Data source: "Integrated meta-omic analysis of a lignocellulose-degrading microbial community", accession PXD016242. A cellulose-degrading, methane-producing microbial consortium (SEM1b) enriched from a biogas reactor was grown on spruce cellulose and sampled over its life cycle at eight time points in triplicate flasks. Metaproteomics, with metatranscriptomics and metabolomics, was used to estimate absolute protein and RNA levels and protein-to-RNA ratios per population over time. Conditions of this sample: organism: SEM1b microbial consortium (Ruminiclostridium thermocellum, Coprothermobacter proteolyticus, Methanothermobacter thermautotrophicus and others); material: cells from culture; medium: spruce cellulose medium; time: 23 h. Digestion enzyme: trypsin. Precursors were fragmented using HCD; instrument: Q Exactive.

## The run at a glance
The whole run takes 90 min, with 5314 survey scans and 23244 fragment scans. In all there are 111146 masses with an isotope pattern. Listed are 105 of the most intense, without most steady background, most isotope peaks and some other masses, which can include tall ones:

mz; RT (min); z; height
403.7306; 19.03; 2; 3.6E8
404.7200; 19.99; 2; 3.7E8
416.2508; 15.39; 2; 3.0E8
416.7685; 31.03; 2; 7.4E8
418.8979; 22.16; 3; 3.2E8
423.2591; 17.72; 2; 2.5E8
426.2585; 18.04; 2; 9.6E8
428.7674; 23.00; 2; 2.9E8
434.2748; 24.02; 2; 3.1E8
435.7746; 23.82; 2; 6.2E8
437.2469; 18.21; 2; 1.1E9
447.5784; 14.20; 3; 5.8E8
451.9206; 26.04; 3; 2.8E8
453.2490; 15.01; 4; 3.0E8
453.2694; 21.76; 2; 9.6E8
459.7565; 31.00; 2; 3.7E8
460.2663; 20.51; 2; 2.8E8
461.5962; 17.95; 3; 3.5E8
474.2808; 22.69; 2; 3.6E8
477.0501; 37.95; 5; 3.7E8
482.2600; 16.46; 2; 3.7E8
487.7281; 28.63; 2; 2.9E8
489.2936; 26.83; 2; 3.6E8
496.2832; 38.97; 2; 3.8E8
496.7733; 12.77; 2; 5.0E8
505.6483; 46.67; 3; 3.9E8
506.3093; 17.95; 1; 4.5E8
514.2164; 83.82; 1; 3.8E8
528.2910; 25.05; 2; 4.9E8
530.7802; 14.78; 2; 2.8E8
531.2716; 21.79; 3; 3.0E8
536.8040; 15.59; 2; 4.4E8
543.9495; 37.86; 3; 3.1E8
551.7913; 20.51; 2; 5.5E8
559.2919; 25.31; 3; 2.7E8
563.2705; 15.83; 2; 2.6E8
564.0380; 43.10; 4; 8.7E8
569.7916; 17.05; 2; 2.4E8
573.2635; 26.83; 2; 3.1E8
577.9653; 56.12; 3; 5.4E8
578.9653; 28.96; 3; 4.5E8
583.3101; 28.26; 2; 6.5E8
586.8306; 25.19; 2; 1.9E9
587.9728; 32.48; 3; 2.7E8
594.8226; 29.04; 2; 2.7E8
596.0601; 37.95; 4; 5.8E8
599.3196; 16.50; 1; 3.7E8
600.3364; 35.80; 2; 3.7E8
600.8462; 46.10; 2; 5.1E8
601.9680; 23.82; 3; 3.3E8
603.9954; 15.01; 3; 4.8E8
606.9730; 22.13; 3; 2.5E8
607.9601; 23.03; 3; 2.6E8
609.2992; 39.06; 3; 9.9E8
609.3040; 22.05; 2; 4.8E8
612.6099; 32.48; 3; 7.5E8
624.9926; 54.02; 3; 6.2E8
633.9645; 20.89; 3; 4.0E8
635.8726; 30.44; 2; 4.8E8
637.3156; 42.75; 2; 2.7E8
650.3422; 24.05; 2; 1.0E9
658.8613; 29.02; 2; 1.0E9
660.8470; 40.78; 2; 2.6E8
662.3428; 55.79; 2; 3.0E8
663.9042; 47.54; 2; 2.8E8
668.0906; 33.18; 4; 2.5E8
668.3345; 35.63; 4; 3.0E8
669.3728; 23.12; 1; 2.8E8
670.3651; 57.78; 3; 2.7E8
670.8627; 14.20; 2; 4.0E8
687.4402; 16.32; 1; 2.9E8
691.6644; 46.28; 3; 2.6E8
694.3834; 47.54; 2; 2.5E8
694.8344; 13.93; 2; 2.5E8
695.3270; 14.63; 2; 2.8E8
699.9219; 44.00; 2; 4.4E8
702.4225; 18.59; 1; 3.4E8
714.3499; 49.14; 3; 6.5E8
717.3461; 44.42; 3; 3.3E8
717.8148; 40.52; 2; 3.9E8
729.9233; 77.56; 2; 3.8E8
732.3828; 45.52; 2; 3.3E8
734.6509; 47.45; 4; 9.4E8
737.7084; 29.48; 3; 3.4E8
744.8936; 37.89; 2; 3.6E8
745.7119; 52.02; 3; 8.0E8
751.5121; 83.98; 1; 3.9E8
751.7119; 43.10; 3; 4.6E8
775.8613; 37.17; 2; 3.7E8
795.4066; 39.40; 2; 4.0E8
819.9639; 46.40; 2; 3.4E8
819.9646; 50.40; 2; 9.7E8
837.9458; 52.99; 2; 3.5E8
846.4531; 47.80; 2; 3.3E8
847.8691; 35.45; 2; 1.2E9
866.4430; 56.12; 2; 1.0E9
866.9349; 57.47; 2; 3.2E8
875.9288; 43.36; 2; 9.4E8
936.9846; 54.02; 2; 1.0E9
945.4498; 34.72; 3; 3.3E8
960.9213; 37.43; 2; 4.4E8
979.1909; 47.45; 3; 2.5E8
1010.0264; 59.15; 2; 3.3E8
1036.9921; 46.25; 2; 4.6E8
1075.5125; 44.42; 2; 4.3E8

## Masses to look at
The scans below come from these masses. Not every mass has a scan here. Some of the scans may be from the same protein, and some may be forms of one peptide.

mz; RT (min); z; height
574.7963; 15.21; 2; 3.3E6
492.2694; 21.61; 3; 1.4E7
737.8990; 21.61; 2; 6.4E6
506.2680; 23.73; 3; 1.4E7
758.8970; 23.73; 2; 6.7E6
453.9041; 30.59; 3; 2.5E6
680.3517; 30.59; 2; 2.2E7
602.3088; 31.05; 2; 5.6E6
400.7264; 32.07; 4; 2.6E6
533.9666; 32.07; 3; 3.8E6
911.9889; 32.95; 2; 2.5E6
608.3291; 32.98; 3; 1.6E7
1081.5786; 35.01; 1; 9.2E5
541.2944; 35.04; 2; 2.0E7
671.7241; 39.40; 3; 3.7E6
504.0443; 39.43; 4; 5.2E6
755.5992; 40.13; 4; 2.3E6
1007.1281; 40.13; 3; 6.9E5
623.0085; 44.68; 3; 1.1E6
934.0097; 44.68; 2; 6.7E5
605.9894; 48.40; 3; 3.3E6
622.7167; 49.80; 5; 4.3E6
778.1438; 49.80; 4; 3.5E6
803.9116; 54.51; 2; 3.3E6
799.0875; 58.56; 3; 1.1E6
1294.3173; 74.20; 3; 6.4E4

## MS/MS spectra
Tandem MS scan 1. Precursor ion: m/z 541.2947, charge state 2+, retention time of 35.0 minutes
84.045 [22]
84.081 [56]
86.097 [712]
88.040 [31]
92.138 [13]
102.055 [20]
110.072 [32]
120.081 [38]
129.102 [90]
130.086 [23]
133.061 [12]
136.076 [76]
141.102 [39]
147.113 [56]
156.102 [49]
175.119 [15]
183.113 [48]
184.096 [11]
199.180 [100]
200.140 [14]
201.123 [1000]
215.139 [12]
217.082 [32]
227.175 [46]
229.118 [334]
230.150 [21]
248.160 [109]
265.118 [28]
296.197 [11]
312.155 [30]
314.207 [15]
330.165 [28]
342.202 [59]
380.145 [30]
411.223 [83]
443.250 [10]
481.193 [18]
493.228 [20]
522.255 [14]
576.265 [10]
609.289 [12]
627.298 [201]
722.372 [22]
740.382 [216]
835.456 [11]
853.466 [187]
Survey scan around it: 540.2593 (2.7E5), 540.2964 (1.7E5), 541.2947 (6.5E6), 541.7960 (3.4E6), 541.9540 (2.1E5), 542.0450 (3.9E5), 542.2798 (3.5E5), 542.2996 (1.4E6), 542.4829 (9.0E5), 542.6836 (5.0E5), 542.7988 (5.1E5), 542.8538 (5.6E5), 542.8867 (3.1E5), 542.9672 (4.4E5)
Proposed peptide: DIILSEYTK
Match confidence: probable
Source protein: Dihydroorotase (pyrC, A3DE07, Acetivibrio thermocellus)
Fragment matches:
y_1	147.113
y_2	248.160
y_3	411.223
y_5	627.298
y_6	740.382
y_7	853.466
b_2	229.118
b_3	342.202
y_1-H2O	129.102
y_1-NH3	130.086
y_2-H2O	230.150
y_4-H2O	522.255
y_5-H2O	609.289
y_6-H2O	722.372
y_7-H2O	835.456
a_1	88.040
a_2	201.123
a_3	314.207
int(II-CO)	199.180
int(SE)	217.082
int(II)	227.175
int(YT)	265.118
int(LSE-H2O)	312.155
int(LSE)	330.165
int(SEY)	380.145
int(ILSE)	443.250
int(SEYT)	481.193
int(LSEY)	493.228
imm(E-H2O)	84.045
imm(K-NH3)	84.081
imm(L/I)	86.097
imm(E)	102.055
imm(Y)	136.076

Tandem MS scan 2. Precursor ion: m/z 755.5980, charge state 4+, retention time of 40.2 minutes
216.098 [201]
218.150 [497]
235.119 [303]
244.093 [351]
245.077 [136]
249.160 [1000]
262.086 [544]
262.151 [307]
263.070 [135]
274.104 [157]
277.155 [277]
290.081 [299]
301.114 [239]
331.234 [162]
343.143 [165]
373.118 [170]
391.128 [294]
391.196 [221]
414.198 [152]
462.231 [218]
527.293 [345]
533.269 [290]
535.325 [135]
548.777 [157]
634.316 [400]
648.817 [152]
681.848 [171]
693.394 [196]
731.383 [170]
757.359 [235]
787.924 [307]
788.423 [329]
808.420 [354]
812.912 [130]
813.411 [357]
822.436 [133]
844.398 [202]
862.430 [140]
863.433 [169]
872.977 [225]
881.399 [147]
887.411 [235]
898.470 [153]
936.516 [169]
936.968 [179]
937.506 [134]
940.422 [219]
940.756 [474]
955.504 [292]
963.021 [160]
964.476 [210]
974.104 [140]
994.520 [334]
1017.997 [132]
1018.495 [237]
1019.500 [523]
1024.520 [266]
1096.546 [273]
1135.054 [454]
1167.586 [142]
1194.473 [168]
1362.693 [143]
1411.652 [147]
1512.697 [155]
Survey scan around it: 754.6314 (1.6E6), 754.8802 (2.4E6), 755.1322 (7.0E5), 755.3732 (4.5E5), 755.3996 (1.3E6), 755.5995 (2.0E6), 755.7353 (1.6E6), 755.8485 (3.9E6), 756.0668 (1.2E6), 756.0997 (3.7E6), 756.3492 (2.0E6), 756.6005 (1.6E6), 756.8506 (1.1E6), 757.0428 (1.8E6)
Proposed peptide: VTC[Carbamidomethyl]ETC[Carbamidomethyl]PHYFVLTDEAC[Carbamidomethyl]KDFNTLAK
Match confidence: secure
Source protein: Dihydroorotase (pyrC, A3DE07, Acetivibrio thermocellus)
Fragment matches:
y_2	218.150
y_3	331.234
y_6	693.394
y_7	808.420
y_8	936.516
y_9	1096.546
y_9++	548.777
y_10	1167.586
y_11++	648.817
y_12	1411.652
y_13	1512.697
y_17++	1017.997
y_19++	1135.054
y_23+++	940.422
y_24+++	974.104
b_3-H2O	343.143
int(TC[Carbamidomethyl]E-H2O)	373.118
int(TC[Carbamidomethyl]E)	391.128
int(KDF)	391.196
y_23+++ isotope	940.756
y_17++ isotope	1018.495

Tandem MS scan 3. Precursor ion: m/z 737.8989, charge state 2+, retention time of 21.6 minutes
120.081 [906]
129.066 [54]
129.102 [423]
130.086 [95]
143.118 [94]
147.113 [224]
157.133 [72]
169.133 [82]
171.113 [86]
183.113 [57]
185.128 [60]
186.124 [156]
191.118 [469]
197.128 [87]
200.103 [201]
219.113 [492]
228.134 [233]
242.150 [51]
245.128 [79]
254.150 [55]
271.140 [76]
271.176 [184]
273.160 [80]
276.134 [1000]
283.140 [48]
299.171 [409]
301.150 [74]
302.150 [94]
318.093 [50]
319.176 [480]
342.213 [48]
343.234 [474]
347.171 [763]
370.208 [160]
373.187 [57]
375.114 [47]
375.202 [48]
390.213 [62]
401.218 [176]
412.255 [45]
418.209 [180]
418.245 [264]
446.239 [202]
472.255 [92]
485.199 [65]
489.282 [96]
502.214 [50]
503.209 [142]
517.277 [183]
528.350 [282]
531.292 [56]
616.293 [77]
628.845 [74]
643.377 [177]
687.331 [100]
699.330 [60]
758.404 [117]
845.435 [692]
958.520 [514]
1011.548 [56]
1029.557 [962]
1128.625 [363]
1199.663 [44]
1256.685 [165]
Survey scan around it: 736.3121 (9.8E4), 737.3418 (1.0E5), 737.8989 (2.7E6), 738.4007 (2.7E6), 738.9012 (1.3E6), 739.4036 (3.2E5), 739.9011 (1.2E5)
Proposed peptide: FAGAVAISDDGKPVK
Match confidence: secure
Source protein: Dihydroorotase (pyrC, A3DE07, Acetivibrio thermocellus)
Fragment matches:
y_1	147.113
y_3	343.234
y_5	528.350
y_6	643.377
y_7	758.404
y_8	845.435
y_9	958.520
y_10	1029.557
y_11	1128.625
y_12	1199.663
y_13	1256.685
y_13++	628.845
b_2	219.113
b_3	276.134
b_4	347.171
b_5	446.239
b_6	517.277
y_1-H2O	129.102
y_1-NH3	130.086
y_10-H2O	1011.548
a_2	191.118
a_4	319.176
a_5	418.245
a_6	489.282
int(AG)	129.066
int(AV-CO)	143.118
int(AI-CO)	157.133
int(PV-CO)	169.133
int(AV)	171.113
int(AI)	185.128
int(GK)	186.124
int(PV)	197.128
int(AGA)	200.103
int(GAV)	228.134
int(AVA)	242.150
int(AGAV)	299.171
int(DGK)	301.150
int(SDD)	318.093
int(SDDG)	375.114
imm(F)	120.081

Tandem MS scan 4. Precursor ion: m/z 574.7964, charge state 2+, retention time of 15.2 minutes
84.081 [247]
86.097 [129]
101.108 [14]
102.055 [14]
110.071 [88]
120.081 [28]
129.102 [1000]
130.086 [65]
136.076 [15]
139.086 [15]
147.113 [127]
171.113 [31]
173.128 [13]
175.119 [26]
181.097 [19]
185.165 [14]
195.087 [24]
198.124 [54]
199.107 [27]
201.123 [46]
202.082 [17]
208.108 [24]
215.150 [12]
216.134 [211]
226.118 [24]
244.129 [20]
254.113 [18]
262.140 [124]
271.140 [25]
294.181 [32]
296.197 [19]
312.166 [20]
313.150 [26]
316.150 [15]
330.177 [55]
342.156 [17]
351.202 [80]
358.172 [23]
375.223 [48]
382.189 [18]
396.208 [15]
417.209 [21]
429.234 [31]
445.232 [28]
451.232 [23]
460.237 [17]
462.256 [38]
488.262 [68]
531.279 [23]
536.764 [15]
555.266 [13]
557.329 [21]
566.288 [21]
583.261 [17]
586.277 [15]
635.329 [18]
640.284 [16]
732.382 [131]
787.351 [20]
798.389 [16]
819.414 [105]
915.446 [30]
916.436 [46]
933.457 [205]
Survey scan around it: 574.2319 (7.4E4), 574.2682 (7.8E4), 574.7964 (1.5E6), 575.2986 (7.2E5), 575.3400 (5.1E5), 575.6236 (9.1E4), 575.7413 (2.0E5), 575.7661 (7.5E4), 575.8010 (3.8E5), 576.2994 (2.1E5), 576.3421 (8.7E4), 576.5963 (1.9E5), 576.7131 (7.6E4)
Proposed peptide: SKNSPFHGFK
Match confidence: secure
Source protein: Dihydroorotase (pyrC, A3DE07, Acetivibrio thermocellus)
Fragment matches:
y_1	147.113
y_2	294.181
y_3	351.202
y_4	488.262
y_5	635.329
y_6	732.382
y_7	819.414
y_8	933.457
y_9++	531.279
b_2	216.134
b_3	330.177
b_4	417.209
b_7	798.389
y_1-H2O	129.102
y_1-NH3	130.086
y_8-H2O	915.446
y_8-NH3	916.436
b_2-H2O	198.124
b_2-NH3	199.107
b_3-H2O	312.166
b_3-NH3	313.150
precursor-NH3++	566.288
int(FHG)	342.156
int(PFH)	382.189
int(PFHGF)	586.277
imm(K-NH3)	84.081
imm(K)	101.108
imm(H)	110.071
imm(F)	120.081

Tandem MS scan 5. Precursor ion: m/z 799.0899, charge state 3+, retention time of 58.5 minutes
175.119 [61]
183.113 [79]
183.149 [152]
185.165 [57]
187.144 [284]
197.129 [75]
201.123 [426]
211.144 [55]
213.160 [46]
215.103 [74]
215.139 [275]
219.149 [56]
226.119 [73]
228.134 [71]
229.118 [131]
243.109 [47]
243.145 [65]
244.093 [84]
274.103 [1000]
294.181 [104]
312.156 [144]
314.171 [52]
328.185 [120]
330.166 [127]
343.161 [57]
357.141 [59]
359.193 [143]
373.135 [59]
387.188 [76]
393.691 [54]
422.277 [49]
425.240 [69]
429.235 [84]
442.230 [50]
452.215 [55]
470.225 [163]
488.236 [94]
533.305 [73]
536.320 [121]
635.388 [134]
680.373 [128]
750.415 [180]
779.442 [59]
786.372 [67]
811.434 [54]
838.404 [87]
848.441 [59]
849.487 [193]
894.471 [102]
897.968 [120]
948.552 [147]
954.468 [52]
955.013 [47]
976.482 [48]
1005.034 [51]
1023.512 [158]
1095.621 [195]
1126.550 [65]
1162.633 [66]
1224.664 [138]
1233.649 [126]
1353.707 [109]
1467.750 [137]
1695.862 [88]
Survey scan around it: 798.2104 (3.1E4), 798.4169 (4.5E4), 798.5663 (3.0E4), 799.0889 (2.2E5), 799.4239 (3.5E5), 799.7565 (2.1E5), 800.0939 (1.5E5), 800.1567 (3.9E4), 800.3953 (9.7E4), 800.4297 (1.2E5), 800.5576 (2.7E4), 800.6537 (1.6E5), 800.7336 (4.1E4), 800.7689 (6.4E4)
Proposed peptide: SADITIVDLNEEFVVDVNKFK
Match confidence: secure
Source protein: Dihydroorotase (pyrC, A3DE07, Acetivibrio thermocellus)
Fragment matches:
y_2	294.181
y_3	422.277
y_4	536.320
y_5	635.388
y_6	750.415
y_7	849.487
y_8	948.552
y_9	1095.621
y_10	1224.664
y_11	1353.707
y_12	1467.750
y_14	1695.862
y_14++	848.441
y_15++	897.968
y_17++	1005.034
b_3	274.103
b_4	387.188
b_5	488.236
b_5-H2O	470.225
a_4	359.193
int(IV-CO)	185.165
int(IT-CO)	187.144
int(IT-H2O)	197.129
int(DI-CO)	201.123
int(IV)	213.160
int(VD)	215.103
int(IT)	215.139
int(LN)	228.134
int(DI)	229.118
int(NK)	243.145
int(NE)	244.093
int(DIT-H2O)	312.156
int(VVD)	314.171
int(IVD)	328.185
int(DIT)	330.166
int(DLN)	343.161
int(NEE)	373.135
int(TIVD)	429.235
int(VDLN)	442.230

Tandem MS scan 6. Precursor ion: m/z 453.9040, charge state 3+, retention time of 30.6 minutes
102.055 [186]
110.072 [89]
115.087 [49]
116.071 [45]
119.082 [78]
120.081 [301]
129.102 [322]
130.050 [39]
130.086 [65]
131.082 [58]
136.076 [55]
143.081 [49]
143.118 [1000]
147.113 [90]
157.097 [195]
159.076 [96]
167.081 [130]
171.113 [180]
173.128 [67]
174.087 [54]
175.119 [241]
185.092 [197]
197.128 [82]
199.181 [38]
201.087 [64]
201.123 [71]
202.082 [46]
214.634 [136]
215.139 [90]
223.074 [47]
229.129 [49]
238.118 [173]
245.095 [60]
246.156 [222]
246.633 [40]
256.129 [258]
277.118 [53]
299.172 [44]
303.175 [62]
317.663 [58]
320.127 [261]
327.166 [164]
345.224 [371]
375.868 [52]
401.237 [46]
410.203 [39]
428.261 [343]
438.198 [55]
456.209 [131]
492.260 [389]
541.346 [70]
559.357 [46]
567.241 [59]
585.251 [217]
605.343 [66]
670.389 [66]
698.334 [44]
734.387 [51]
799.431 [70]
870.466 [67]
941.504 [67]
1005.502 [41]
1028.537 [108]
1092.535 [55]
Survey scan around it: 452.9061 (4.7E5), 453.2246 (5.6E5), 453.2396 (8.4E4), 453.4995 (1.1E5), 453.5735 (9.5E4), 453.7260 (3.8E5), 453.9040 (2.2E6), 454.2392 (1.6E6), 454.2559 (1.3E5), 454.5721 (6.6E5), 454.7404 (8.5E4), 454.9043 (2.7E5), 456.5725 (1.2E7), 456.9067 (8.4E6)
Proposed peptide: GIPSAAEEIM[Oxidation]VAR
Match confidence: secure
Source protein: Dihydroorotase (pyrC, A3DE07, Acetivibrio thermocellus)
Fragment matches:
y_1	175.119
y_2	246.156
y_3	345.224
y_4	492.260
y_4++	246.633
y_5	605.343
y_5++	303.175
y_6	734.387
y_9	1005.502
y_10	1092.535
b_2	171.113
y_2-NH3	229.129
y_4-CH4SO	428.261
y_4-CH4SO++	214.634
y_4-NH3++	238.118
y_5-CH4SO	541.346
y_6-CH4SO	670.389
y_7-CH4SO	799.431
y_8-CH4SO	870.466
y_9-CH4SO	941.504
y_10-CH4SO	1028.537
a_2	143.118
int(PSA)	256.129
int(PSAA)	327.166
int(PSAAE)	456.209
int(PSAAEE)	585.251
imm(E)	102.055

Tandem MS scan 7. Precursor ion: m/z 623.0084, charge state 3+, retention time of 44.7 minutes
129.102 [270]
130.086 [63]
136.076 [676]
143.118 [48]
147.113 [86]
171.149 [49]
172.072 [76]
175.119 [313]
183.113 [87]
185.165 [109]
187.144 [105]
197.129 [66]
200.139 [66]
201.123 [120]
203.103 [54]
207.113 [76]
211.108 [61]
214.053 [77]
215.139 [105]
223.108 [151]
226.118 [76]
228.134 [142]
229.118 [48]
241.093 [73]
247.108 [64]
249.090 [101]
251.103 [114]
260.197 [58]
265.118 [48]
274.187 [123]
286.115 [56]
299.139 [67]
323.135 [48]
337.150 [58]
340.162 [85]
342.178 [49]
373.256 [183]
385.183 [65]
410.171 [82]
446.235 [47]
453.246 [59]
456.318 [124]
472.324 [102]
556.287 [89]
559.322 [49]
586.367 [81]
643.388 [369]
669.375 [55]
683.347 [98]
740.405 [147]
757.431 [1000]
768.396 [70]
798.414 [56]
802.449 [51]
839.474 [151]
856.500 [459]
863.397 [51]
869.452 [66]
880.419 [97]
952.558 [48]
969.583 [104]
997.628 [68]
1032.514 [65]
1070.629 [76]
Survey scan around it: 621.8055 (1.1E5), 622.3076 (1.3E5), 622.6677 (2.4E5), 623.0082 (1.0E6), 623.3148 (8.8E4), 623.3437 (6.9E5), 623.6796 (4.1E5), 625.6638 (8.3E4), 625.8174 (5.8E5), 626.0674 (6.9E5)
Proposed peptide: LNGSVYYTLVNGNVVVR
Match confidence: secure
Source protein: Dihydroorotase (pyrC, A3DE07, Acetivibrio thermocellus)
Fragment matches:
y_1	175.119
y_2	274.187
y_3	373.256
y_4	472.324
y_5	586.367
y_6	643.388
y_7	757.431
y_8	856.500
y_9	969.583
y_10	1070.629
b_2	228.134
y_7-NH3	740.405
y_8-NH3	839.474
y_9-NH3	952.558
b_2-NH3	211.108
b_5-H2O	453.246
b_8-H2O	880.419
a_2	200.139
int(NG)	172.072
int(TL-CO)	187.144
int(TL-H2O)	197.129
int(TL)	215.139
int(YT-H2O)	247.108
int(YT)	265.118
int(NGN)	286.115
int(VNGN)	385.183
imm(Y)	136.076

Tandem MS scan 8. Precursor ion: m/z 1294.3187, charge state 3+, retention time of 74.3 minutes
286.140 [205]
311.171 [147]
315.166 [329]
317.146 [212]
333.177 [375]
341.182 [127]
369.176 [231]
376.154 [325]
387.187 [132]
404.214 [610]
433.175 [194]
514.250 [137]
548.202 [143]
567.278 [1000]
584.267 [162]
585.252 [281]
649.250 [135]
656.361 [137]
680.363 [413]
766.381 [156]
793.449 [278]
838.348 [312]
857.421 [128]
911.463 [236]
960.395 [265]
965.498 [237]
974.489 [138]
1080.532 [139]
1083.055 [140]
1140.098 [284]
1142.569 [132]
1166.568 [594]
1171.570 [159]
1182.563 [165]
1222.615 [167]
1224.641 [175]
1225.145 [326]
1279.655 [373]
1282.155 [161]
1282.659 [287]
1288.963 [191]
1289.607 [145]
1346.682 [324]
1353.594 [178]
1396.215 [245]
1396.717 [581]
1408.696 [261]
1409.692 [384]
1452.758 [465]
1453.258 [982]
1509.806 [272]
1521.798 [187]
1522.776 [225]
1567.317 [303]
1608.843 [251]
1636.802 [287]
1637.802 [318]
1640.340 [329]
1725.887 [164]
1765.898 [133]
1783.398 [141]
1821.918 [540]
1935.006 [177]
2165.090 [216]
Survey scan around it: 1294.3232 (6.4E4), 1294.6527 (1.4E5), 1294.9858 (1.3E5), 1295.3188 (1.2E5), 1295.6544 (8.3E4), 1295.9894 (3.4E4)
Proposed peptide: TNTN[Deamidated]GIM[Oxidation]DILVEDGIITEIGKDIEISNGDIIYAEGK
Match confidence: probable
Source protein: Dihydroorotase (pyrC, A3DE07, Acetivibrio thermocellus)
Fragment matches:
y_3	333.177
y_4	404.214
y_5	567.278
y_6	680.363
y_7	793.449
y_9	965.498
y_11	1166.568
y_12	1279.655
y_13	1408.696
y_14	1521.798
y_15	1636.802
y_17	1821.918
y_17++	911.463
y_18	1935.006
y_20	2165.090
y_20++	1083.055
y_23++	1224.641
y_24++	1282.155
y_25++	1346.682
y_26++	1396.215
y_27++	1452.758
y_30++	1640.340
y_34+++	1222.615
b_3	317.146
y_3-H2O	315.166
y_4-NH3	387.187
b_6-H2O	584.267
b_6-NH3	585.252
b_9-NH3	960.395
b_11-H2O	1171.570
b_33-H2O++	1765.898
int(N[Deamidated]GI)	286.140
int(IM[Oxidation]D)	376.154
int(N[Deamidated]GIM[Oxidation])	433.175
y_23++ isotope	1225.145
y_24++ isotope	1282.659
y_26++ isotope	1396.717
y_13 isotope	1409.692
y_27++ isotope	1453.258
y_15 isotope	1637.802

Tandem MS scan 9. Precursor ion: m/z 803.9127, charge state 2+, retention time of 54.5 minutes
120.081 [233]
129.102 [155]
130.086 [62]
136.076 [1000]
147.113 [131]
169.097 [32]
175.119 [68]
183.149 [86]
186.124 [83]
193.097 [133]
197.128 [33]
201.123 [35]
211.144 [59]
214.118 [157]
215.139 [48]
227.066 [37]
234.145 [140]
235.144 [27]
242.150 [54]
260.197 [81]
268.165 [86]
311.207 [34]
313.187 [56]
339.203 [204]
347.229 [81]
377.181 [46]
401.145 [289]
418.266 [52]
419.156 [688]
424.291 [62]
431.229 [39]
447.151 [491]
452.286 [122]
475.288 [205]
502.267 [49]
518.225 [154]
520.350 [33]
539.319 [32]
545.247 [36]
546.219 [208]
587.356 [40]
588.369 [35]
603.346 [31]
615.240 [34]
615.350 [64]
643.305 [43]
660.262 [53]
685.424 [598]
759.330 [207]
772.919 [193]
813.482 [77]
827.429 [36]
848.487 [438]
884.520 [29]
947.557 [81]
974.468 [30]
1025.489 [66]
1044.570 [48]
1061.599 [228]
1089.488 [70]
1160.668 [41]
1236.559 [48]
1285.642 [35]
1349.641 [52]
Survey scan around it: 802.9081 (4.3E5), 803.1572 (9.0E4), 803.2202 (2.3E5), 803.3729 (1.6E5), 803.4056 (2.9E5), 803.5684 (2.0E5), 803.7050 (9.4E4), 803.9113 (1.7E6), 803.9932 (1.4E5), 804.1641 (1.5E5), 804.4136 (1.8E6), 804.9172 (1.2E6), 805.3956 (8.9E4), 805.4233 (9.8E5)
Proposed peptide: [Gln->pyro-Glu]-QDGYVNVYPIGAISK
Match confidence: secure
Source protein: Dihydroorotase (pyrC, A3DE07, Acetivibrio thermocellus)
Fragment matches:
y_1	147.113
y_2	234.145
y_3	347.229
y_4	418.266
y_5	475.288
y_6	588.369
y_7	685.424
y_8	848.487
y_9	947.557
y_10	1061.599
y_11	1160.668
b_2	227.066
b_4	447.151
b_5	546.219
b_6	660.262
b_7	759.330
y_1-H2O	129.102
y_1-NH3	130.086
y_10-NH3	1044.570
a_4	419.156
a_5	518.225
int(PI-CO)	183.149
int(VN-CO)	186.124
int(IS)	201.123
int(PI)	211.144
int(VN)	214.118
int(IGA)	242.150
int(PIG)	268.165
int(VNV)	313.187
int(PIGA)	339.203
int(YVN)	377.181
int(YPIG)	431.229
int(PIGAI)	452.286
int(PIGAIS)	539.319
imm(Y)	136.076

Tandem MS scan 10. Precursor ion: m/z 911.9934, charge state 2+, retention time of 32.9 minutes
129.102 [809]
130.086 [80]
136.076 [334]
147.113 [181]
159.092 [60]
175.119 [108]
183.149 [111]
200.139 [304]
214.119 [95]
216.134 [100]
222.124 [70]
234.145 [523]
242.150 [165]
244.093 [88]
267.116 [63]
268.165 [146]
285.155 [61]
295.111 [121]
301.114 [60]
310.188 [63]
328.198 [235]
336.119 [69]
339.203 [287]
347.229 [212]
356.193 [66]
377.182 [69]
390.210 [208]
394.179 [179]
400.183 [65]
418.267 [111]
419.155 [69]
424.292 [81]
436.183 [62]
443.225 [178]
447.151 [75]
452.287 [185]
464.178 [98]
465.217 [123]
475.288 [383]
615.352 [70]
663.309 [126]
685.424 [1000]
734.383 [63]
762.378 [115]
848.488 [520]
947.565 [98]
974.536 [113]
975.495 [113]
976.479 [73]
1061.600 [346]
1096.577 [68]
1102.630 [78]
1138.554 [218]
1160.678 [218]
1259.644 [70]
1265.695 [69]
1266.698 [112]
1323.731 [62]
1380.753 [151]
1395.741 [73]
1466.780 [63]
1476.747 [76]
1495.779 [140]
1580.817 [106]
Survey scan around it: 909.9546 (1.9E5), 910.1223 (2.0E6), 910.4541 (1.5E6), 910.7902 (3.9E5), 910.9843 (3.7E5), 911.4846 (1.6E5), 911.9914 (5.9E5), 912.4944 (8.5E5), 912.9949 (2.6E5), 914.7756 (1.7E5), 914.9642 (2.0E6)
Against scan 9, this peptide measures about 216.16 Da heavier. Recurring here: that scan's y_3, y_4, y_5, y_7, y_8, y_9, y_10 and y_11. Moved by the same mass: scan 9's b_2 to 443.225 (b_4 here), b_4 to 663.309 (b_6 here), b_5 to 762.378 (b_7 here), b_7 to 975.495 (b_9 here).
Proposed peptide: AKQDGYVNVYPIGAISK
Match confidence: secure
Source protein: Dihydroorotase (pyrC, A3DE07, Acetivibrio thermocellus)
Fragment matches:
y_1	147.113
y_2	234.145
y_3	347.229
y_4	418.267
y_5	475.288
y_7	685.424
y_8	848.488
y_9	947.565
y_10	1061.600
y_11	1160.678
y_12	1323.731
y_13	1380.753
y_14	1495.779
b_2	200.139
b_3	328.198
b_4	443.225
b_6	663.309
b_7	762.378
b_9	975.495
b_10	1138.554
b_14	1476.747
y_1-H2O	129.102
y_1-NH3	130.086
y_2-H2O	216.134
b_3-H2O	310.188
a_7	734.383
int(VN)	214.119
int(IGA)	242.150
int(QD)	244.093
int(PIG)	268.165
int(QDG)	301.114
int(DGY)	336.119
int(PIGA)	339.203
int(YVN)	377.182
int(PIGAI)	452.287
int(QDGY)	464.178
imm(Y)	136.076

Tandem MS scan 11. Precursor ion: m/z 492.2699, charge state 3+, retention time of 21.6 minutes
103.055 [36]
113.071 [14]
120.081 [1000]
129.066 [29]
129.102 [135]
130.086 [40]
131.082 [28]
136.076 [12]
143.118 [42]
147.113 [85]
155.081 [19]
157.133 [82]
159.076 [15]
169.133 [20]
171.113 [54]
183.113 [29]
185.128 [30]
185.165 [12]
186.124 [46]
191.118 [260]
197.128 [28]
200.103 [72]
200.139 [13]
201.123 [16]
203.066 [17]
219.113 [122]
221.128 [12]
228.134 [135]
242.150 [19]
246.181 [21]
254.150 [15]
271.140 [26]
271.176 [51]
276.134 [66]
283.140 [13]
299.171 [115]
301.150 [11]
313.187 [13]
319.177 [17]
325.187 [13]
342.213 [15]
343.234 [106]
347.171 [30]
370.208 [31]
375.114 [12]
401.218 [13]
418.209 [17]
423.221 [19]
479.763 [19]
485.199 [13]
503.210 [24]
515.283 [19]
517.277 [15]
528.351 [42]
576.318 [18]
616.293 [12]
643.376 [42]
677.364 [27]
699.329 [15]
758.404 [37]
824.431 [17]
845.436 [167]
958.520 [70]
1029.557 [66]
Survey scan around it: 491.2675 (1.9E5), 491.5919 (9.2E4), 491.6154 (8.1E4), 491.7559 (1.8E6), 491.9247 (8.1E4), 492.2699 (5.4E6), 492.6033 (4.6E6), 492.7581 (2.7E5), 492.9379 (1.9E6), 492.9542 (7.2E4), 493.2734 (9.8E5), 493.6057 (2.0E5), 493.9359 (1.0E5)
The same neutral mass as scan 3, in a different charge state and at about the same time. Recurring here: that scan's y_1, y_3, y_5, y_6, y_7, y_8, y_9 and y_10.
Proposed peptide: FAGAVAISDDGKPVK
Match confidence: secure
Source protein: Dihydroorotase (pyrC, A3DE07, Acetivibrio thermocellus)
Fragment matches:
y_1	147.113
y_2	246.181
y_3	343.234
y_5	528.351
y_6	643.376
y_7	758.404
y_8	845.436
y_8++	423.221
y_9	958.520
y_9++	479.763
y_10	1029.557
y_10++	515.283
b_2	219.113
b_3	276.134
b_4	347.171
b_6	517.277
y_1-H2O	129.102
y_1-NH3	130.086
y_6-H2O++	313.187
a_2	191.118
a_4	319.177
int(AG)	129.066
int(AV-CO)	143.118
int(AI-CO)	157.133
int(PV-CO)	169.133
int(AV)	171.113
int(IS-H2O)	183.113
int(AI)	185.128
int(GK)	186.124
int(PV)	197.128
int(AGA)	200.103
int(IS)	201.123
int(SD)	203.066
int(GAV)	228.134
int(AVA)	242.150
int(AGAV)	299.171
int(DGK)	301.150
int(SDDG)	375.114
imm(F)	120.081

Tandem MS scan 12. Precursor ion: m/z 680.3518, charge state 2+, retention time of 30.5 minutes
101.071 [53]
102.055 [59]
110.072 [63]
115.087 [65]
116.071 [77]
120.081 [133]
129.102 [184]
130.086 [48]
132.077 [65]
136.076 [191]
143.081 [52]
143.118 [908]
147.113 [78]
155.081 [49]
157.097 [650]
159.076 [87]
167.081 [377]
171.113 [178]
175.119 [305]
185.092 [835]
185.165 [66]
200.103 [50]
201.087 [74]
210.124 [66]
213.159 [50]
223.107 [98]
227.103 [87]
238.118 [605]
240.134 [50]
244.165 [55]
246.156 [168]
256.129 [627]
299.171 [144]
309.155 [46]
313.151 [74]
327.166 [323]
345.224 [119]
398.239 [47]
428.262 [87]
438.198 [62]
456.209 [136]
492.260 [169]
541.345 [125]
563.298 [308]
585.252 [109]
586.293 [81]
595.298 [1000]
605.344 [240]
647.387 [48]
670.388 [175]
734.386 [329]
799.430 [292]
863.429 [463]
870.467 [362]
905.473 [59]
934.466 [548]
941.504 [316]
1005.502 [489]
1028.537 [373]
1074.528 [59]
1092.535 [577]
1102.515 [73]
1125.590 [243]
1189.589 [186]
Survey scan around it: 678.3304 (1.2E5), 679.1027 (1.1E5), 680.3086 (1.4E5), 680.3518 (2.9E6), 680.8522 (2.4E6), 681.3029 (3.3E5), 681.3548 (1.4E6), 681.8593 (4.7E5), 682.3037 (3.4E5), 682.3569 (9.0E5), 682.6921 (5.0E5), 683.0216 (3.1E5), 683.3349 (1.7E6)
Same neutral mass as scan 6, in a different charge state and at about the same time. Recurring here: that scan's y_1, y_2, y_3, y_4, y_5, y_6, y_9 and y_10.
Proposed peptide: GIPSAAEEIM[Oxidation]VAR
Match confidence: secure
Source protein: Dihydroorotase (pyrC, A3DE07, Acetivibrio thermocellus)
Fragment matches:
y_1	175.119
y_2	246.156
y_3	345.224
y_4	492.260
y_5	605.344
y_6	734.386
y_7	863.429
y_8	934.466
y_9	1005.502
y_10	1092.535
y_11	1189.589
y_11++	595.298
b_2	171.113
y_4-CH4SO	428.262
y_5-CH4SO	541.345
y_6-CH4SO	670.388
y_7-CH4SO	799.430
y_8-CH4SO	870.467
y_9-CH4SO	941.504
y_10-CH4SO	1028.537
y_10-H2O	1074.528
y_11-CH4SO	1125.590
y_11-CH4SO++	563.298
y_11-H2O++	586.293
a_2	143.118
int(AA-CO)	115.087
int(AA)	143.081
int(PS-CO)	157.097
int(SA)	159.076
int(PS-H2O)	167.081
int(PS)	185.092
int(AE)	201.087
int(PSA-H2O)	238.118
int(PSA)	256.129
int(PSAA)	327.166
int(PSAAE)	456.209
int(PSAAEE)	585.252
imm(E)	102.055

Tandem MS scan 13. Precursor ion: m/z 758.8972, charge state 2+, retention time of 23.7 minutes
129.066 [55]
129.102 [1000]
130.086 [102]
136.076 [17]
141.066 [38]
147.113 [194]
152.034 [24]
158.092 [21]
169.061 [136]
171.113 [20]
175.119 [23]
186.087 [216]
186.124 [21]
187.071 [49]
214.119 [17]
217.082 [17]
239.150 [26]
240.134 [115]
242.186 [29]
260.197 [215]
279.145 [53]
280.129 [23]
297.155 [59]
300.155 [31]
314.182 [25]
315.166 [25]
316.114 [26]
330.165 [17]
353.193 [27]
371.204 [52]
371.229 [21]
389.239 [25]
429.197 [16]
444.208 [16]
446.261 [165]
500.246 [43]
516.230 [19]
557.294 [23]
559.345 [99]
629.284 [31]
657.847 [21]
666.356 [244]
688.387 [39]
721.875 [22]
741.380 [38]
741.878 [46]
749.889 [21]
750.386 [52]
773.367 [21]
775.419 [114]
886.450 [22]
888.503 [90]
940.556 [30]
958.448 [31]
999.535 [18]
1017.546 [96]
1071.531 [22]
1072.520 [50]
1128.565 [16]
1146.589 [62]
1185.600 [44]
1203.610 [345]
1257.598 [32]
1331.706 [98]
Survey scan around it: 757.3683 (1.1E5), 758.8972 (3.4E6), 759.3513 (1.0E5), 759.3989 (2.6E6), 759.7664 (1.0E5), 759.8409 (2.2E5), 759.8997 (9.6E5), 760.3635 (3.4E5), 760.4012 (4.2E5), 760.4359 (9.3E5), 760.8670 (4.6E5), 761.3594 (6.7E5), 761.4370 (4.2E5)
Proposed peptide: GQKGEELSEIGELK
Match confidence: secure
Source protein: Dihydroorotase (pyrC, A3DE07, Acetivibrio thermocellus)
Fragment matches:
y_1	147.113
y_2	260.197
y_3	389.239
y_4	446.261
y_5	559.345
y_6	688.387
y_7	775.419
y_8	888.503
y_9	1017.546
y_10	1146.589
y_11	1203.610
y_12	1331.706
y_12++	666.356
b_2	186.087
b_3	314.182
b_4	371.204
b_5	500.246
b_6	629.284
b_9	958.448
b_10	1071.531
b_12	1257.598
y_1-H2O	129.102
y_1-NH3	130.086
y_2-H2O	242.186
y_3-H2O	371.229
y_9-H2O	999.535
y_11-H2O	1185.600
y_12-NH3++	657.847
y_13-NH3++	721.875
b_2-NH3	169.061
b_3-NH3	297.155
b_4-H2O	353.193
a_2	158.092
precursor-H2O++	749.889
precursor-NH3++	750.386
int(IG)	171.113
int(KG)	186.124
int(GE)	187.071
int(SE)	217.082
int(EIG)	300.155
int(KGE)	315.166
int(GEE)	316.114
int(ELS)	330.165
int(GEEL)	429.197
int(KGEE)	444.208

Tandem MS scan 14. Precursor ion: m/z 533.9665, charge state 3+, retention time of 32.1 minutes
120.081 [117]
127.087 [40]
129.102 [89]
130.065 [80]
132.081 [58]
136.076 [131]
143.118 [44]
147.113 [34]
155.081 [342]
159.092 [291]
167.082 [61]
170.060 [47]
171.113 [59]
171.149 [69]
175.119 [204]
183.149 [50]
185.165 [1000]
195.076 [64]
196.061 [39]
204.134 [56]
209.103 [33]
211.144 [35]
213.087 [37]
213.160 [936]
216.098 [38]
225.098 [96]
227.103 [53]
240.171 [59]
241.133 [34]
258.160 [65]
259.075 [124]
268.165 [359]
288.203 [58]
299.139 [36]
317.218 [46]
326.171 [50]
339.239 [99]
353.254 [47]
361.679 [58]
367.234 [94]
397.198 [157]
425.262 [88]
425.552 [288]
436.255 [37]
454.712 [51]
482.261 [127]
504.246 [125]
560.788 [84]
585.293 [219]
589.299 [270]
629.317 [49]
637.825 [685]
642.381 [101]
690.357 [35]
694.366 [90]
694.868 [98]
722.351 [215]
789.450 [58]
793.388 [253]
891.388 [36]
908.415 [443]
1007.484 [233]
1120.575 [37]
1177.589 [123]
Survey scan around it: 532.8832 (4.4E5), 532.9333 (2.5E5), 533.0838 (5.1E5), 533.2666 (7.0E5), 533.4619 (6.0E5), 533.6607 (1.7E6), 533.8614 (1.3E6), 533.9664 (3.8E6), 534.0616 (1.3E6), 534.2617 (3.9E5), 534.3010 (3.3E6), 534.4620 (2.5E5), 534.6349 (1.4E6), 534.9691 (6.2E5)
Proposed peptide: LVLPGLVDAHC[Carbamidomethyl]HLR
Match confidence: secure
Source protein: Dihydroorotase (pyrC, A3DE07, Acetivibrio thermocellus)
Fragment matches:
y_1	175.119
y_2	288.203
y_3	425.262
y_4	585.293
y_5	722.351
y_5++	361.679
y_6	793.388
y_6++	397.198
y_7	908.415
y_7++	454.712
y_8	1007.484
y_8++	504.246
y_9	1120.575
y_9++	560.788
y_10	1177.589
y_10++	589.299
y_11++	637.825
y_11+++	425.552
y_12++	694.366
b_2	213.160
y_7-NH3	891.388
y_11-NH3++	629.317
a_2	185.165
int(PG-CO)	127.087
int(GL-CO)	143.118
int(PG)	155.081
int(GL)	171.113
int(LP-CO)	183.149
int(AH)	209.103
int(LP)	211.144
int(LPG)	268.165
int(VLPG)	367.234
int(PGLVD)	482.261
y_12++ isotope	694.868

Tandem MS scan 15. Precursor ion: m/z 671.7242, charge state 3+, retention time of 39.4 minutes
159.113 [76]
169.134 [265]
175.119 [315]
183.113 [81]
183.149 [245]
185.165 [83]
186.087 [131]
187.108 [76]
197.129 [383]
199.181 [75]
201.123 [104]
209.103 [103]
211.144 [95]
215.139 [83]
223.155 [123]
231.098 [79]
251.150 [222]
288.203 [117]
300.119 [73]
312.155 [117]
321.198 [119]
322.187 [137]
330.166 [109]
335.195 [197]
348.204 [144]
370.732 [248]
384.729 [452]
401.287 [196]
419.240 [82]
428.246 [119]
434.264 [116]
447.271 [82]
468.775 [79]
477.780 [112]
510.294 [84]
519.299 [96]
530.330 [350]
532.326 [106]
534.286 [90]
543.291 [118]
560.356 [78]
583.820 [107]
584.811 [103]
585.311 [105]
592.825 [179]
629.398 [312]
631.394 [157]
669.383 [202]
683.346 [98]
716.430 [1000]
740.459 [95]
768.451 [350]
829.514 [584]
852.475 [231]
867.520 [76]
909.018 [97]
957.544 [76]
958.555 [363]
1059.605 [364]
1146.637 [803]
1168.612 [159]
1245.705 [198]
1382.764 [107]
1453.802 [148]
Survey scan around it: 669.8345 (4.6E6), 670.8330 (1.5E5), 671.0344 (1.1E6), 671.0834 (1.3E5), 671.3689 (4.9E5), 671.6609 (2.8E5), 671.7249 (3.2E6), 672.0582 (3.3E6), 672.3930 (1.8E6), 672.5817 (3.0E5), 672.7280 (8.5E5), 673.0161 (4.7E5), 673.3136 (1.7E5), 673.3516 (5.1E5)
Proposed peptide: VPIHIAHVSTELSVELIR
Match confidence: secure
Source protein: Dihydroorotase (pyrC, A3DE07, Acetivibrio thermocellus)
Fragment matches:
y_1	175.119
y_2	288.203
y_3	401.287
y_4	530.330
y_5	629.398
y_6	716.430
y_7	829.514
y_8	958.555
y_9	1059.605
y_10	1146.637
y_11	1245.705
y_12	1382.764
y_13	1453.802
y_15++	852.475
y_16++	909.018
y_17++	957.544
b_2	197.129
b_4	447.271
b_5	560.356
b_6	631.394
b_7	768.451
b_7++	384.729
b_8	867.520
b_8++	434.264
b_9++	477.780
b_11++	592.825
b_9-H2O++	468.775
b_10-H2O++	519.299
b_11-H2O++	583.820
a_2	169.134
a_7	740.459
int(VS-CO)	159.113
int(LS-H2O)	183.113
int(PI-CO)	183.149
int(VS)	187.108
int(LS)	201.123
int(AH)	209.103
int(PI)	211.144
int(IH-CO)	223.155
int(TE)	231.098
int(IH)	251.150
int(ELS-H2O)	312.155
int(HIA)	322.187
int(ELS)	330.166
int(PIH)	348.204
int(PIHIA)	532.326
int(PIHIAH)	669.383

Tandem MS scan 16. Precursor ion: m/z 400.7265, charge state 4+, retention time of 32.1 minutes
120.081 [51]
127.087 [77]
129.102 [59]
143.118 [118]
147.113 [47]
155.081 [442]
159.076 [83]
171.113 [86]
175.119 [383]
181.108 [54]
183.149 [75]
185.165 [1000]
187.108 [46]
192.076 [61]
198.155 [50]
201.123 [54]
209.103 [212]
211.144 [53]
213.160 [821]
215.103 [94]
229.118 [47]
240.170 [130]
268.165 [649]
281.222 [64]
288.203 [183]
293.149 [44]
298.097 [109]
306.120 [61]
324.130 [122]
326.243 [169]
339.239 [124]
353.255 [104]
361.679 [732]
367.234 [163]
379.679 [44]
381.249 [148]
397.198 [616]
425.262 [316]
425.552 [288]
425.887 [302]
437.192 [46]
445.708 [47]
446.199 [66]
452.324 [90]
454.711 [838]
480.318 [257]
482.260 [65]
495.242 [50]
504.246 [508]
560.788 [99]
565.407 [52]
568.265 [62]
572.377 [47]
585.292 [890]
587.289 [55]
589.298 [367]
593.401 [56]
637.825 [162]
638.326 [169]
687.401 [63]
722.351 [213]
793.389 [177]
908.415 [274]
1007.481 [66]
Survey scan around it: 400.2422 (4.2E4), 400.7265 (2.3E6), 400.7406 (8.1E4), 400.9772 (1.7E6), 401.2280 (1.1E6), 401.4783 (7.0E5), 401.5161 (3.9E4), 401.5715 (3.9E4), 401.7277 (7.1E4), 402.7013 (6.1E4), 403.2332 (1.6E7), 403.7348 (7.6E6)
The same neutral mass as scan 14, at another charge and at about the same time. Recurring here: scan 14's y_7, y_7++, y_8, y_8++, y_9++, y_10++, y_11++ and y_11+++.
Proposed peptide: LVLPGLVDAHC[Carbamidomethyl]HLR
Match confidence: secure
Source protein: Dihydroorotase (pyrC, A3DE07, Acetivibrio thermocellus)
Fragment matches:
y_1	175.119
y_2	288.203
y_3	425.262
y_4	585.292
y_4++	293.149
y_5	722.351
y_5++	361.679
y_6	793.389
y_6++	397.198
y_7	908.415
y_7++	454.711
y_8	1007.481
y_8++	504.246
y_9++	560.788
y_10++	589.298
y_11++	637.825
y_11+++	425.552
b_2	213.160
b_3	326.243
b_5	480.318
b_6	593.401
y_4-NH3	568.265
y_7-H2O++	445.708
y_7-NH3++	446.199
y_8-H2O++	495.242
a_2	185.165
a_5	452.324
a_6	565.407
int(PG-CO)	127.087
int(GL-CO)	143.118
int(PG)	155.081
int(GL)	171.113
int(AH-CO)	181.108
int(LP-CO)	183.149
int(VD-CO)	187.108
int(AH)	209.103
int(LP)	211.144
int(VD)	215.103
int(LPG)	268.165
int(HC[Carbamidomethyl])	298.097
int(DAH)	324.130
int(VLPG)	367.234
int(LPGL)	381.249
int(PGLVD)	482.260
y_11+++ isotope	425.887
y_11++ isotope	638.326

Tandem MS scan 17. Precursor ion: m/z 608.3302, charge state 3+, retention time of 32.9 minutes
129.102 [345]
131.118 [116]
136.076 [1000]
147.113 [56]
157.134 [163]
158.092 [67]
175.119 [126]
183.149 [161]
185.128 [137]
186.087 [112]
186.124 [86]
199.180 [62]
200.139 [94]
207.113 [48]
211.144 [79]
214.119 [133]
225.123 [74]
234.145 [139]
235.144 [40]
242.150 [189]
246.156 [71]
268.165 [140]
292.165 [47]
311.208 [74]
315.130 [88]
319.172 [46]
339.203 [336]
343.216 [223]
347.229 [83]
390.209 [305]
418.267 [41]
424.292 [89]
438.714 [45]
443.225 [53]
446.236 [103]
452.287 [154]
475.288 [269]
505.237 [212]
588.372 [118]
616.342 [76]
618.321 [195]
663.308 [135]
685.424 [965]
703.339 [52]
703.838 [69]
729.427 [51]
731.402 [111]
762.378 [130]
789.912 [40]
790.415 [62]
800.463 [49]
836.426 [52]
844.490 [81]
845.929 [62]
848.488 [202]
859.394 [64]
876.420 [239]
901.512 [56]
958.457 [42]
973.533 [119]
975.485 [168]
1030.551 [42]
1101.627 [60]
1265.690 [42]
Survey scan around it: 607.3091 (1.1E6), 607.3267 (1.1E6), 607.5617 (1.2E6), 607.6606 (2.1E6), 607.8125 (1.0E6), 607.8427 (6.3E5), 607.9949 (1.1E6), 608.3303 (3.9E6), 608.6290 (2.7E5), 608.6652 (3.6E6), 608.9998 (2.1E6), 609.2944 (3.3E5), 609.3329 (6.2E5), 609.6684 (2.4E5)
The same neutral mass as scan 10, in a different charge state and at about the same time. Recurring here: that scan's b_9, y_1, y_2, y_3, y_4, y_5, y_7 and y_8.
Proposed peptide: AKQDGYVNVYPIGAISK
Match confidence: secure
Source protein: Dihydroorotase (pyrC, A3DE07, Acetivibrio thermocellus)
Fragment matches:
y_1	147.113
y_2	234.145
y_3	347.229
y_4	418.267
y_5	475.288
y_6	588.372
y_7	685.424
y_7++	343.216
y_8	848.488
b_2	200.139
b_4	443.225
b_6	663.308
b_7	762.378
b_8	876.420
b_8++	438.714
b_9	975.485
y_1-H2O	129.102
b_8-NH3	859.394
b_9-NH3	958.457
int(AI-CO)	157.134
int(PI-CO)	183.149
int(AI)	185.128
int(VN-CO)	186.124
int(PI)	211.144
int(VN)	214.119
int(IGA)	242.150
int(PIG)	268.165
int(PIGA)	339.203
int(PIGAI)	452.287
imm(Y)	136.076

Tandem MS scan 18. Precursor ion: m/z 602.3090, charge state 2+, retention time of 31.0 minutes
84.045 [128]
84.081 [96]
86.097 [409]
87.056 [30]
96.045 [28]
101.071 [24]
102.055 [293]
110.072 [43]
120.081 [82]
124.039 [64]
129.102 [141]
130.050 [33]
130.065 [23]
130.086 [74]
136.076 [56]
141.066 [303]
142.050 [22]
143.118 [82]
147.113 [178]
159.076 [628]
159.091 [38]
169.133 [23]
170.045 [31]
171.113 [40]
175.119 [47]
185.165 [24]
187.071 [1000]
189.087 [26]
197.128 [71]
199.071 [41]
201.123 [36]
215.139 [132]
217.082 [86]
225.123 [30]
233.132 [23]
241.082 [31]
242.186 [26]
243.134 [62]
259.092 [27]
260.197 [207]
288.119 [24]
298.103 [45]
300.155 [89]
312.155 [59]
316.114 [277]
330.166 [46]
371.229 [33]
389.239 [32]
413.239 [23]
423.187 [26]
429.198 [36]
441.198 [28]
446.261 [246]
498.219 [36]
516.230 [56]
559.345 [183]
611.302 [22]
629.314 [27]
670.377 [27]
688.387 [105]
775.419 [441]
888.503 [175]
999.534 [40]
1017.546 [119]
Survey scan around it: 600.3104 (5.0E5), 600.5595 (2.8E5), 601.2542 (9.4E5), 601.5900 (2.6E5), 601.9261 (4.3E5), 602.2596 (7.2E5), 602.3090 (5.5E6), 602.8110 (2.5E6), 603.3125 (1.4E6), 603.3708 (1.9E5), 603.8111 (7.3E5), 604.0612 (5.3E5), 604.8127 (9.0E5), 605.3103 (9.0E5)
Against scan 13, the neutral mass is about 313.18 Da lighter. The peaks in common include scan 13's y_2, y_3, y_4, y_5, y_6, y_7, y_8 and y_9. Moved by the same mass: scan 13's b_5 to 187.071 (b_2 here), b_6 to 316.114 (b_3 here).
Proposed peptide: GEELSEIGELK
Match confidence: secure
Source protein: Dihydroorotase (pyrC, A3DE07, Acetivibrio thermocellus)
Fragment matches:
y_1	147.113
y_2	260.197
y_3	389.239
y_4	446.261
y_5	559.345
y_6	688.387
y_7	775.419
y_8	888.503
y_9	1017.546
b_2	187.071
b_3	316.114
b_4	429.198
b_5	516.230
y_1-H2O	129.102
y_1-NH3	130.086
y_2-H2O	242.186
y_3-H2O	371.229
y_6-H2O	670.377
y_9-H2O	999.534
b_3-H2O	298.103
b_5-H2O	498.219
a_2	159.076
a_3	288.119
int(IG-CO)	143.118
int(IG)	171.113
int(SE-CO)	189.087
int(SE-H2O)	199.071
int(LS)	201.123
int(EL-CO)	215.139
int(SE)	217.082
int(EL-H2O)	225.123
int(EE-H2O)	241.082
int(EL)	243.134
int(EE)	259.092
int(EIG)	300.155
int(ELS-H2O)	312.155
int(ELS)	330.166
int(IGEL)	413.239
imm(E-H2O)	84.045
imm(K-NH3)	84.081
imm(L/I)	86.097
imm(E)	102.055

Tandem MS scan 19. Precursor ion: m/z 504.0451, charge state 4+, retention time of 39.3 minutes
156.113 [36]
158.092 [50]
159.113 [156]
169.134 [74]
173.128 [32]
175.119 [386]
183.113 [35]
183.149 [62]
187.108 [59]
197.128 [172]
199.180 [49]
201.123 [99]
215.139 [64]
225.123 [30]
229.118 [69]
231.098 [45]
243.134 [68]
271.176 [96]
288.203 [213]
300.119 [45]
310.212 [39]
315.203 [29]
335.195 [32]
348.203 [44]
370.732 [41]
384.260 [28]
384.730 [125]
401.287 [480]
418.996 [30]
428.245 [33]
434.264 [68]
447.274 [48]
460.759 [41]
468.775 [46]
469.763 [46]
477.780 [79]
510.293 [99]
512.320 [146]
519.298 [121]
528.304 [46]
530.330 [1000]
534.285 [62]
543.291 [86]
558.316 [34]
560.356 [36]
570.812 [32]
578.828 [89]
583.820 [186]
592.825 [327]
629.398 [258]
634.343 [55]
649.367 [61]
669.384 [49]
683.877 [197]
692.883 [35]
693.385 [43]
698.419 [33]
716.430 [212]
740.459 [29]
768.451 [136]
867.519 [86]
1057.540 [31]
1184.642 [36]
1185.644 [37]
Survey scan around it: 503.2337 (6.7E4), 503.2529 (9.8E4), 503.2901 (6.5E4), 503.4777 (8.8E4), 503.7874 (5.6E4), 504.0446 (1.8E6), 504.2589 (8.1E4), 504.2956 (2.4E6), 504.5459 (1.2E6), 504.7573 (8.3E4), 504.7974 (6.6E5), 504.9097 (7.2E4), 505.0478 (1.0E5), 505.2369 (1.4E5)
The same neutral mass as scan 15, in a different charge state and at about the same time. The peaks in common include scan 15's b_9++, b_11++, y_1, y_2, y_3, y_4, y_5 and y_6.
Proposed peptide: VPIHIAHVSTELSVELIR
Match confidence: secure
Source protein: Dihydroorotase (pyrC, A3DE07, Acetivibrio thermocellus)
Fragment matches:
y_1	175.119
y_2	288.203
y_3	401.287
y_4	530.330
y_5	629.398
y_5++	315.203
y_6	716.430
b_2	197.128
b_3	310.212
b_4	447.274
b_5	560.356
b_7	768.451
b_7++	384.730
b_8	867.519
b_8++	434.264
b_9++	477.780
b_10++	528.304
b_11	1184.642
b_11++	592.825
b_12++	649.367
b_13++	692.883
y_1-NH3	158.092
y_2-NH3	271.176
y_3-NH3	384.260
y_4-H2O	512.320
y_6-H2O	698.419
b_9-H2O++	468.775
b_10-H2O++	519.298
b_11-H2O++	583.820
b_13-H2O++	683.877
a_2	169.134
a_7	740.459
int(VS-CO)	159.113
int(LS-CO)	173.128
int(LS-H2O)	183.113
int(VS)	187.108
int(LS)	201.123
int(EL-CO)	215.139
int(EL-H2O)	225.123
int(VE)	229.118
int(TE)	231.098
int(EL)	243.134
int(PIH)	348.203
int(PIHIAH)	669.384
b_13++ isotope	693.385
b_11 isotope	1185.644

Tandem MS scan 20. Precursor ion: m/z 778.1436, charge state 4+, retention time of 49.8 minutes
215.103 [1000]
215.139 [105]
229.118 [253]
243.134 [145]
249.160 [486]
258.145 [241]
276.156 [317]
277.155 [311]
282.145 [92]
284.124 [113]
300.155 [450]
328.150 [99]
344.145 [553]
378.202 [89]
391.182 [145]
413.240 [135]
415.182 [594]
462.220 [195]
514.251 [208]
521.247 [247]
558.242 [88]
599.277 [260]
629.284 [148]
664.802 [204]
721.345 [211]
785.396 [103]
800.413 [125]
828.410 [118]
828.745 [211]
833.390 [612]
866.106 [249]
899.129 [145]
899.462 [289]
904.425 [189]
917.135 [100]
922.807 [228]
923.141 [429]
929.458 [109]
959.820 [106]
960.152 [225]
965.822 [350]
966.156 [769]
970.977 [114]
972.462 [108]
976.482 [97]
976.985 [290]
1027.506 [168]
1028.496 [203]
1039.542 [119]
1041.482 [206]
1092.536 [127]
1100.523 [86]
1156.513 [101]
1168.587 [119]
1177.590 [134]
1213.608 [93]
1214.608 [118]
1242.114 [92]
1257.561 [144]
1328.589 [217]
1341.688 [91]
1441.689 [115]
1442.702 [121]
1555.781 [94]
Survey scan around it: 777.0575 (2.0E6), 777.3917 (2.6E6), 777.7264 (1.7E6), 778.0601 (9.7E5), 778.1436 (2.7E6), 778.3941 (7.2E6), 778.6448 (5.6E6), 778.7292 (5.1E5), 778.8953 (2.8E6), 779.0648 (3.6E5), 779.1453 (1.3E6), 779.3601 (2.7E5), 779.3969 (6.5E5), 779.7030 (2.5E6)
Proposed peptide: DVEAVIEGLKDGTIDIIATDHAPHHADEK
Match confidence: secure
Source protein: Dihydroorotase (pyrC, A3DE07, Acetivibrio thermocellus)
Fragment matches:
y_2	276.156
y_3	391.182
y_4	462.220
y_5	599.277
y_7	833.390
y_8	904.425
y_9	1041.482
y_9++	521.247
y_10	1156.513
y_11	1257.561
y_11++	629.284
y_12	1328.589
y_12++	664.802
y_13	1441.689
y_13++	721.345
y_18++	970.977
y_19++	1028.496
y_20++	1092.536
y_22++	1177.590
y_22+++	785.396
y_23++	1242.114
y_23+++	828.410
y_24+++	866.106
y_25+++	899.129
y_26+++	922.807
y_27+++	965.822
b_2	215.103
b_3	344.145
b_4	415.182
b_5	514.251
b_15	1555.781
y_2-H2O	258.145
y_22-H2O++	1168.587
int(TI)	215.139
int(VE)	229.118
int(IE)	243.134
int(VEA-H2O)	282.145
int(VEA)	300.155
int(EAVI)	413.240
int(PHHAD)	558.242
y_23+++ isotope	828.745
y_25+++ isotope	899.462
y_26+++ isotope	923.141
y_27+++ isotope	966.156
y_13 isotope	1442.702

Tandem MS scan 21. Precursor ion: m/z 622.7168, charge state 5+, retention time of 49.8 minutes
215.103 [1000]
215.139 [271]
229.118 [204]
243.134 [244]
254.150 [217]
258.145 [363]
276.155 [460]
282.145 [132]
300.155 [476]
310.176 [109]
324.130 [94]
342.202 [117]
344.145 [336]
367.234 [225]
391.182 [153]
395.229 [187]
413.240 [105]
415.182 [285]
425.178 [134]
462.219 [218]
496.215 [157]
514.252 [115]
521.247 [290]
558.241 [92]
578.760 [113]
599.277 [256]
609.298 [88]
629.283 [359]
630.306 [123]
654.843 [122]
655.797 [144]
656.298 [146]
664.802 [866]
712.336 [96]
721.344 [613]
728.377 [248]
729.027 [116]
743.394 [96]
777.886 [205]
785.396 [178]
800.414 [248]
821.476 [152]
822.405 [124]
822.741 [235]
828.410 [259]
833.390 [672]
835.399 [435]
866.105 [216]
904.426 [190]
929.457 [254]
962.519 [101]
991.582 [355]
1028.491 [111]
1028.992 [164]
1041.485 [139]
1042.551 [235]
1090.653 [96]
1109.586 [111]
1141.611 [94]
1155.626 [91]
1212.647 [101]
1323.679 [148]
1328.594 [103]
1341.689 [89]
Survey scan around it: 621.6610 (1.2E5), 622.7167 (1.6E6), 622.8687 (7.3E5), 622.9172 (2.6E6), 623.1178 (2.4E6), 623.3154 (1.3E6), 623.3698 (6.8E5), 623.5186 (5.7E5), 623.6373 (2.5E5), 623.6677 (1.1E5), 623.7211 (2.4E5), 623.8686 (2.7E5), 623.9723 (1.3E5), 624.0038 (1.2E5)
Same neutral mass as scan 20, at another charge and at about the same time. Recurring here: that scan's y_11++, y_12, y_12++, y_13++, y_19++, y_22+++, y_23+++ and y_24+++.
Proposed peptide: DVEAVIEGLKDGTIDIIATDHAPHHADEK
Match confidence: secure
Source protein: Dihydroorotase (pyrC, A3DE07, Acetivibrio thermocellus)
Fragment matches:
y_2	276.155
y_3	391.182
y_4	462.219
y_5	599.277
y_7	833.390
y_8	904.426
y_9	1041.485
y_9++	521.247
y_10++	578.760
y_11++	629.283
y_12	1328.594
y_12++	664.802
y_13++	721.344
y_14++	777.886
y_15++	835.399
y_19++	1028.491
y_22+++	785.396
y_23+++	828.410
y_24+++	866.105
b_2	215.103
b_3	344.145
b_4	415.182
b_5	514.252
y_2-H2O	258.145
y_12-H2O++	655.797
y_13-H2O++	712.336
int(TI)	215.139
int(VE)	229.118
int(IE)	243.134
int(VEA-H2O)	282.145
int(VEA)	300.155
int(DHA)	324.130
int(VIE)	342.202
int(EAVI)	413.240
int(ATDH)	425.178
int(PHHAD)	558.241
y_12-H2O++ isotope	656.298
y_19++ isotope	1028.992
Apparently also in the isolation window: GPVGLDGLLIYK (2+), giving b_3 254.150, y_2 310.176, y_7 821.476, y_9 991.582, y_10 1090.653

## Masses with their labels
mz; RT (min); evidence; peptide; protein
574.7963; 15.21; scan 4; SKNSPFHGFK; pyrC
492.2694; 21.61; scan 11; FAGAVAISDDGKPVK; pyrC
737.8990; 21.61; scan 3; FAGAVAISDDGKPVK; pyrC
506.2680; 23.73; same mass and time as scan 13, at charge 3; GQKGEELSEIGELK; pyrC
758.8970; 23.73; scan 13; GQKGEELSEIGELK; pyrC
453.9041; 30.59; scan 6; GIPSAAEEIM[Oxidation]VAR; pyrC
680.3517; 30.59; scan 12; GIPSAAEEIM[Oxidation]VAR; pyrC
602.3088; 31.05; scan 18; GEELSEIGELK; pyrC
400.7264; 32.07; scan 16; LVLPGLVDAHC[Carbamidomethyl]HLR; pyrC
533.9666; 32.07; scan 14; LVLPGLVDAHC[Carbamidomethyl]HLR; pyrC
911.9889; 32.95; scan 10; AKQDGYVNVYPIGAISK; pyrC
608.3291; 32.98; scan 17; AKQDGYVNVYPIGAISK; pyrC
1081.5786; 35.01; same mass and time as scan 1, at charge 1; DIILSEYTK; pyrC
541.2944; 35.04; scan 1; DIILSEYTK; pyrC
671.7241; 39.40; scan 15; VPIHIAHVSTELSVELIR; pyrC
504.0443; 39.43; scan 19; VPIHIAHVSTELSVELIR; pyrC
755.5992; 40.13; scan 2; VTC[Carbamidomethyl]ETC[Carbamidomethyl]PHYFVLTDEAC[Carbamidomethyl]KDFNTLAK; pyrC
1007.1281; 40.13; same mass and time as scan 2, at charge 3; VTC[Carbamidomethyl]ETC[Carbamidomethyl]PHYFVLTDEAC[Carbamidomethyl]KDFNTLAK; pyrC
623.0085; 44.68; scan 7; LNGSVYYTLVNGNVVVR; pyrC
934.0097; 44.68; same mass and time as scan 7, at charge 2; LNGSVYYTLVNGNVVVR; pyrC
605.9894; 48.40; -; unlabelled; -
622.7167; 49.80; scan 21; DVEAVIEGLKDGTIDIIATDHAPHHADEK; pyrC
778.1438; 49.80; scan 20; DVEAVIEGLKDGTIDIIATDHAPHHADEK; pyrC
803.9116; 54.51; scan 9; [Gln->pyro-Glu]-QDGYVNVYPIGAISK; pyrC
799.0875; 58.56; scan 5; SADITIVDLNEEFVVDVNKFK; pyrC
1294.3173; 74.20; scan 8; TNTN[Deamidated]GIM[Oxidation]DILVEDGIITEIGKDIEISNGDIIYAEGK; pyrC

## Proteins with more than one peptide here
- Scans 1, 2, 3, 4, 5, 6, 7, 8, 9, 10, 11, 12, 13, 14, 15, 16, 17, 18, 19, 20 and 21: 15 peptides of Dihydroorotase (pyrC, A3DE07, Acetivibrio thermocellus). These scans cover residues 13-62, 110-155, 202-241, 250-274, 284-312, 372-392 and 395-421 of its 426 residues.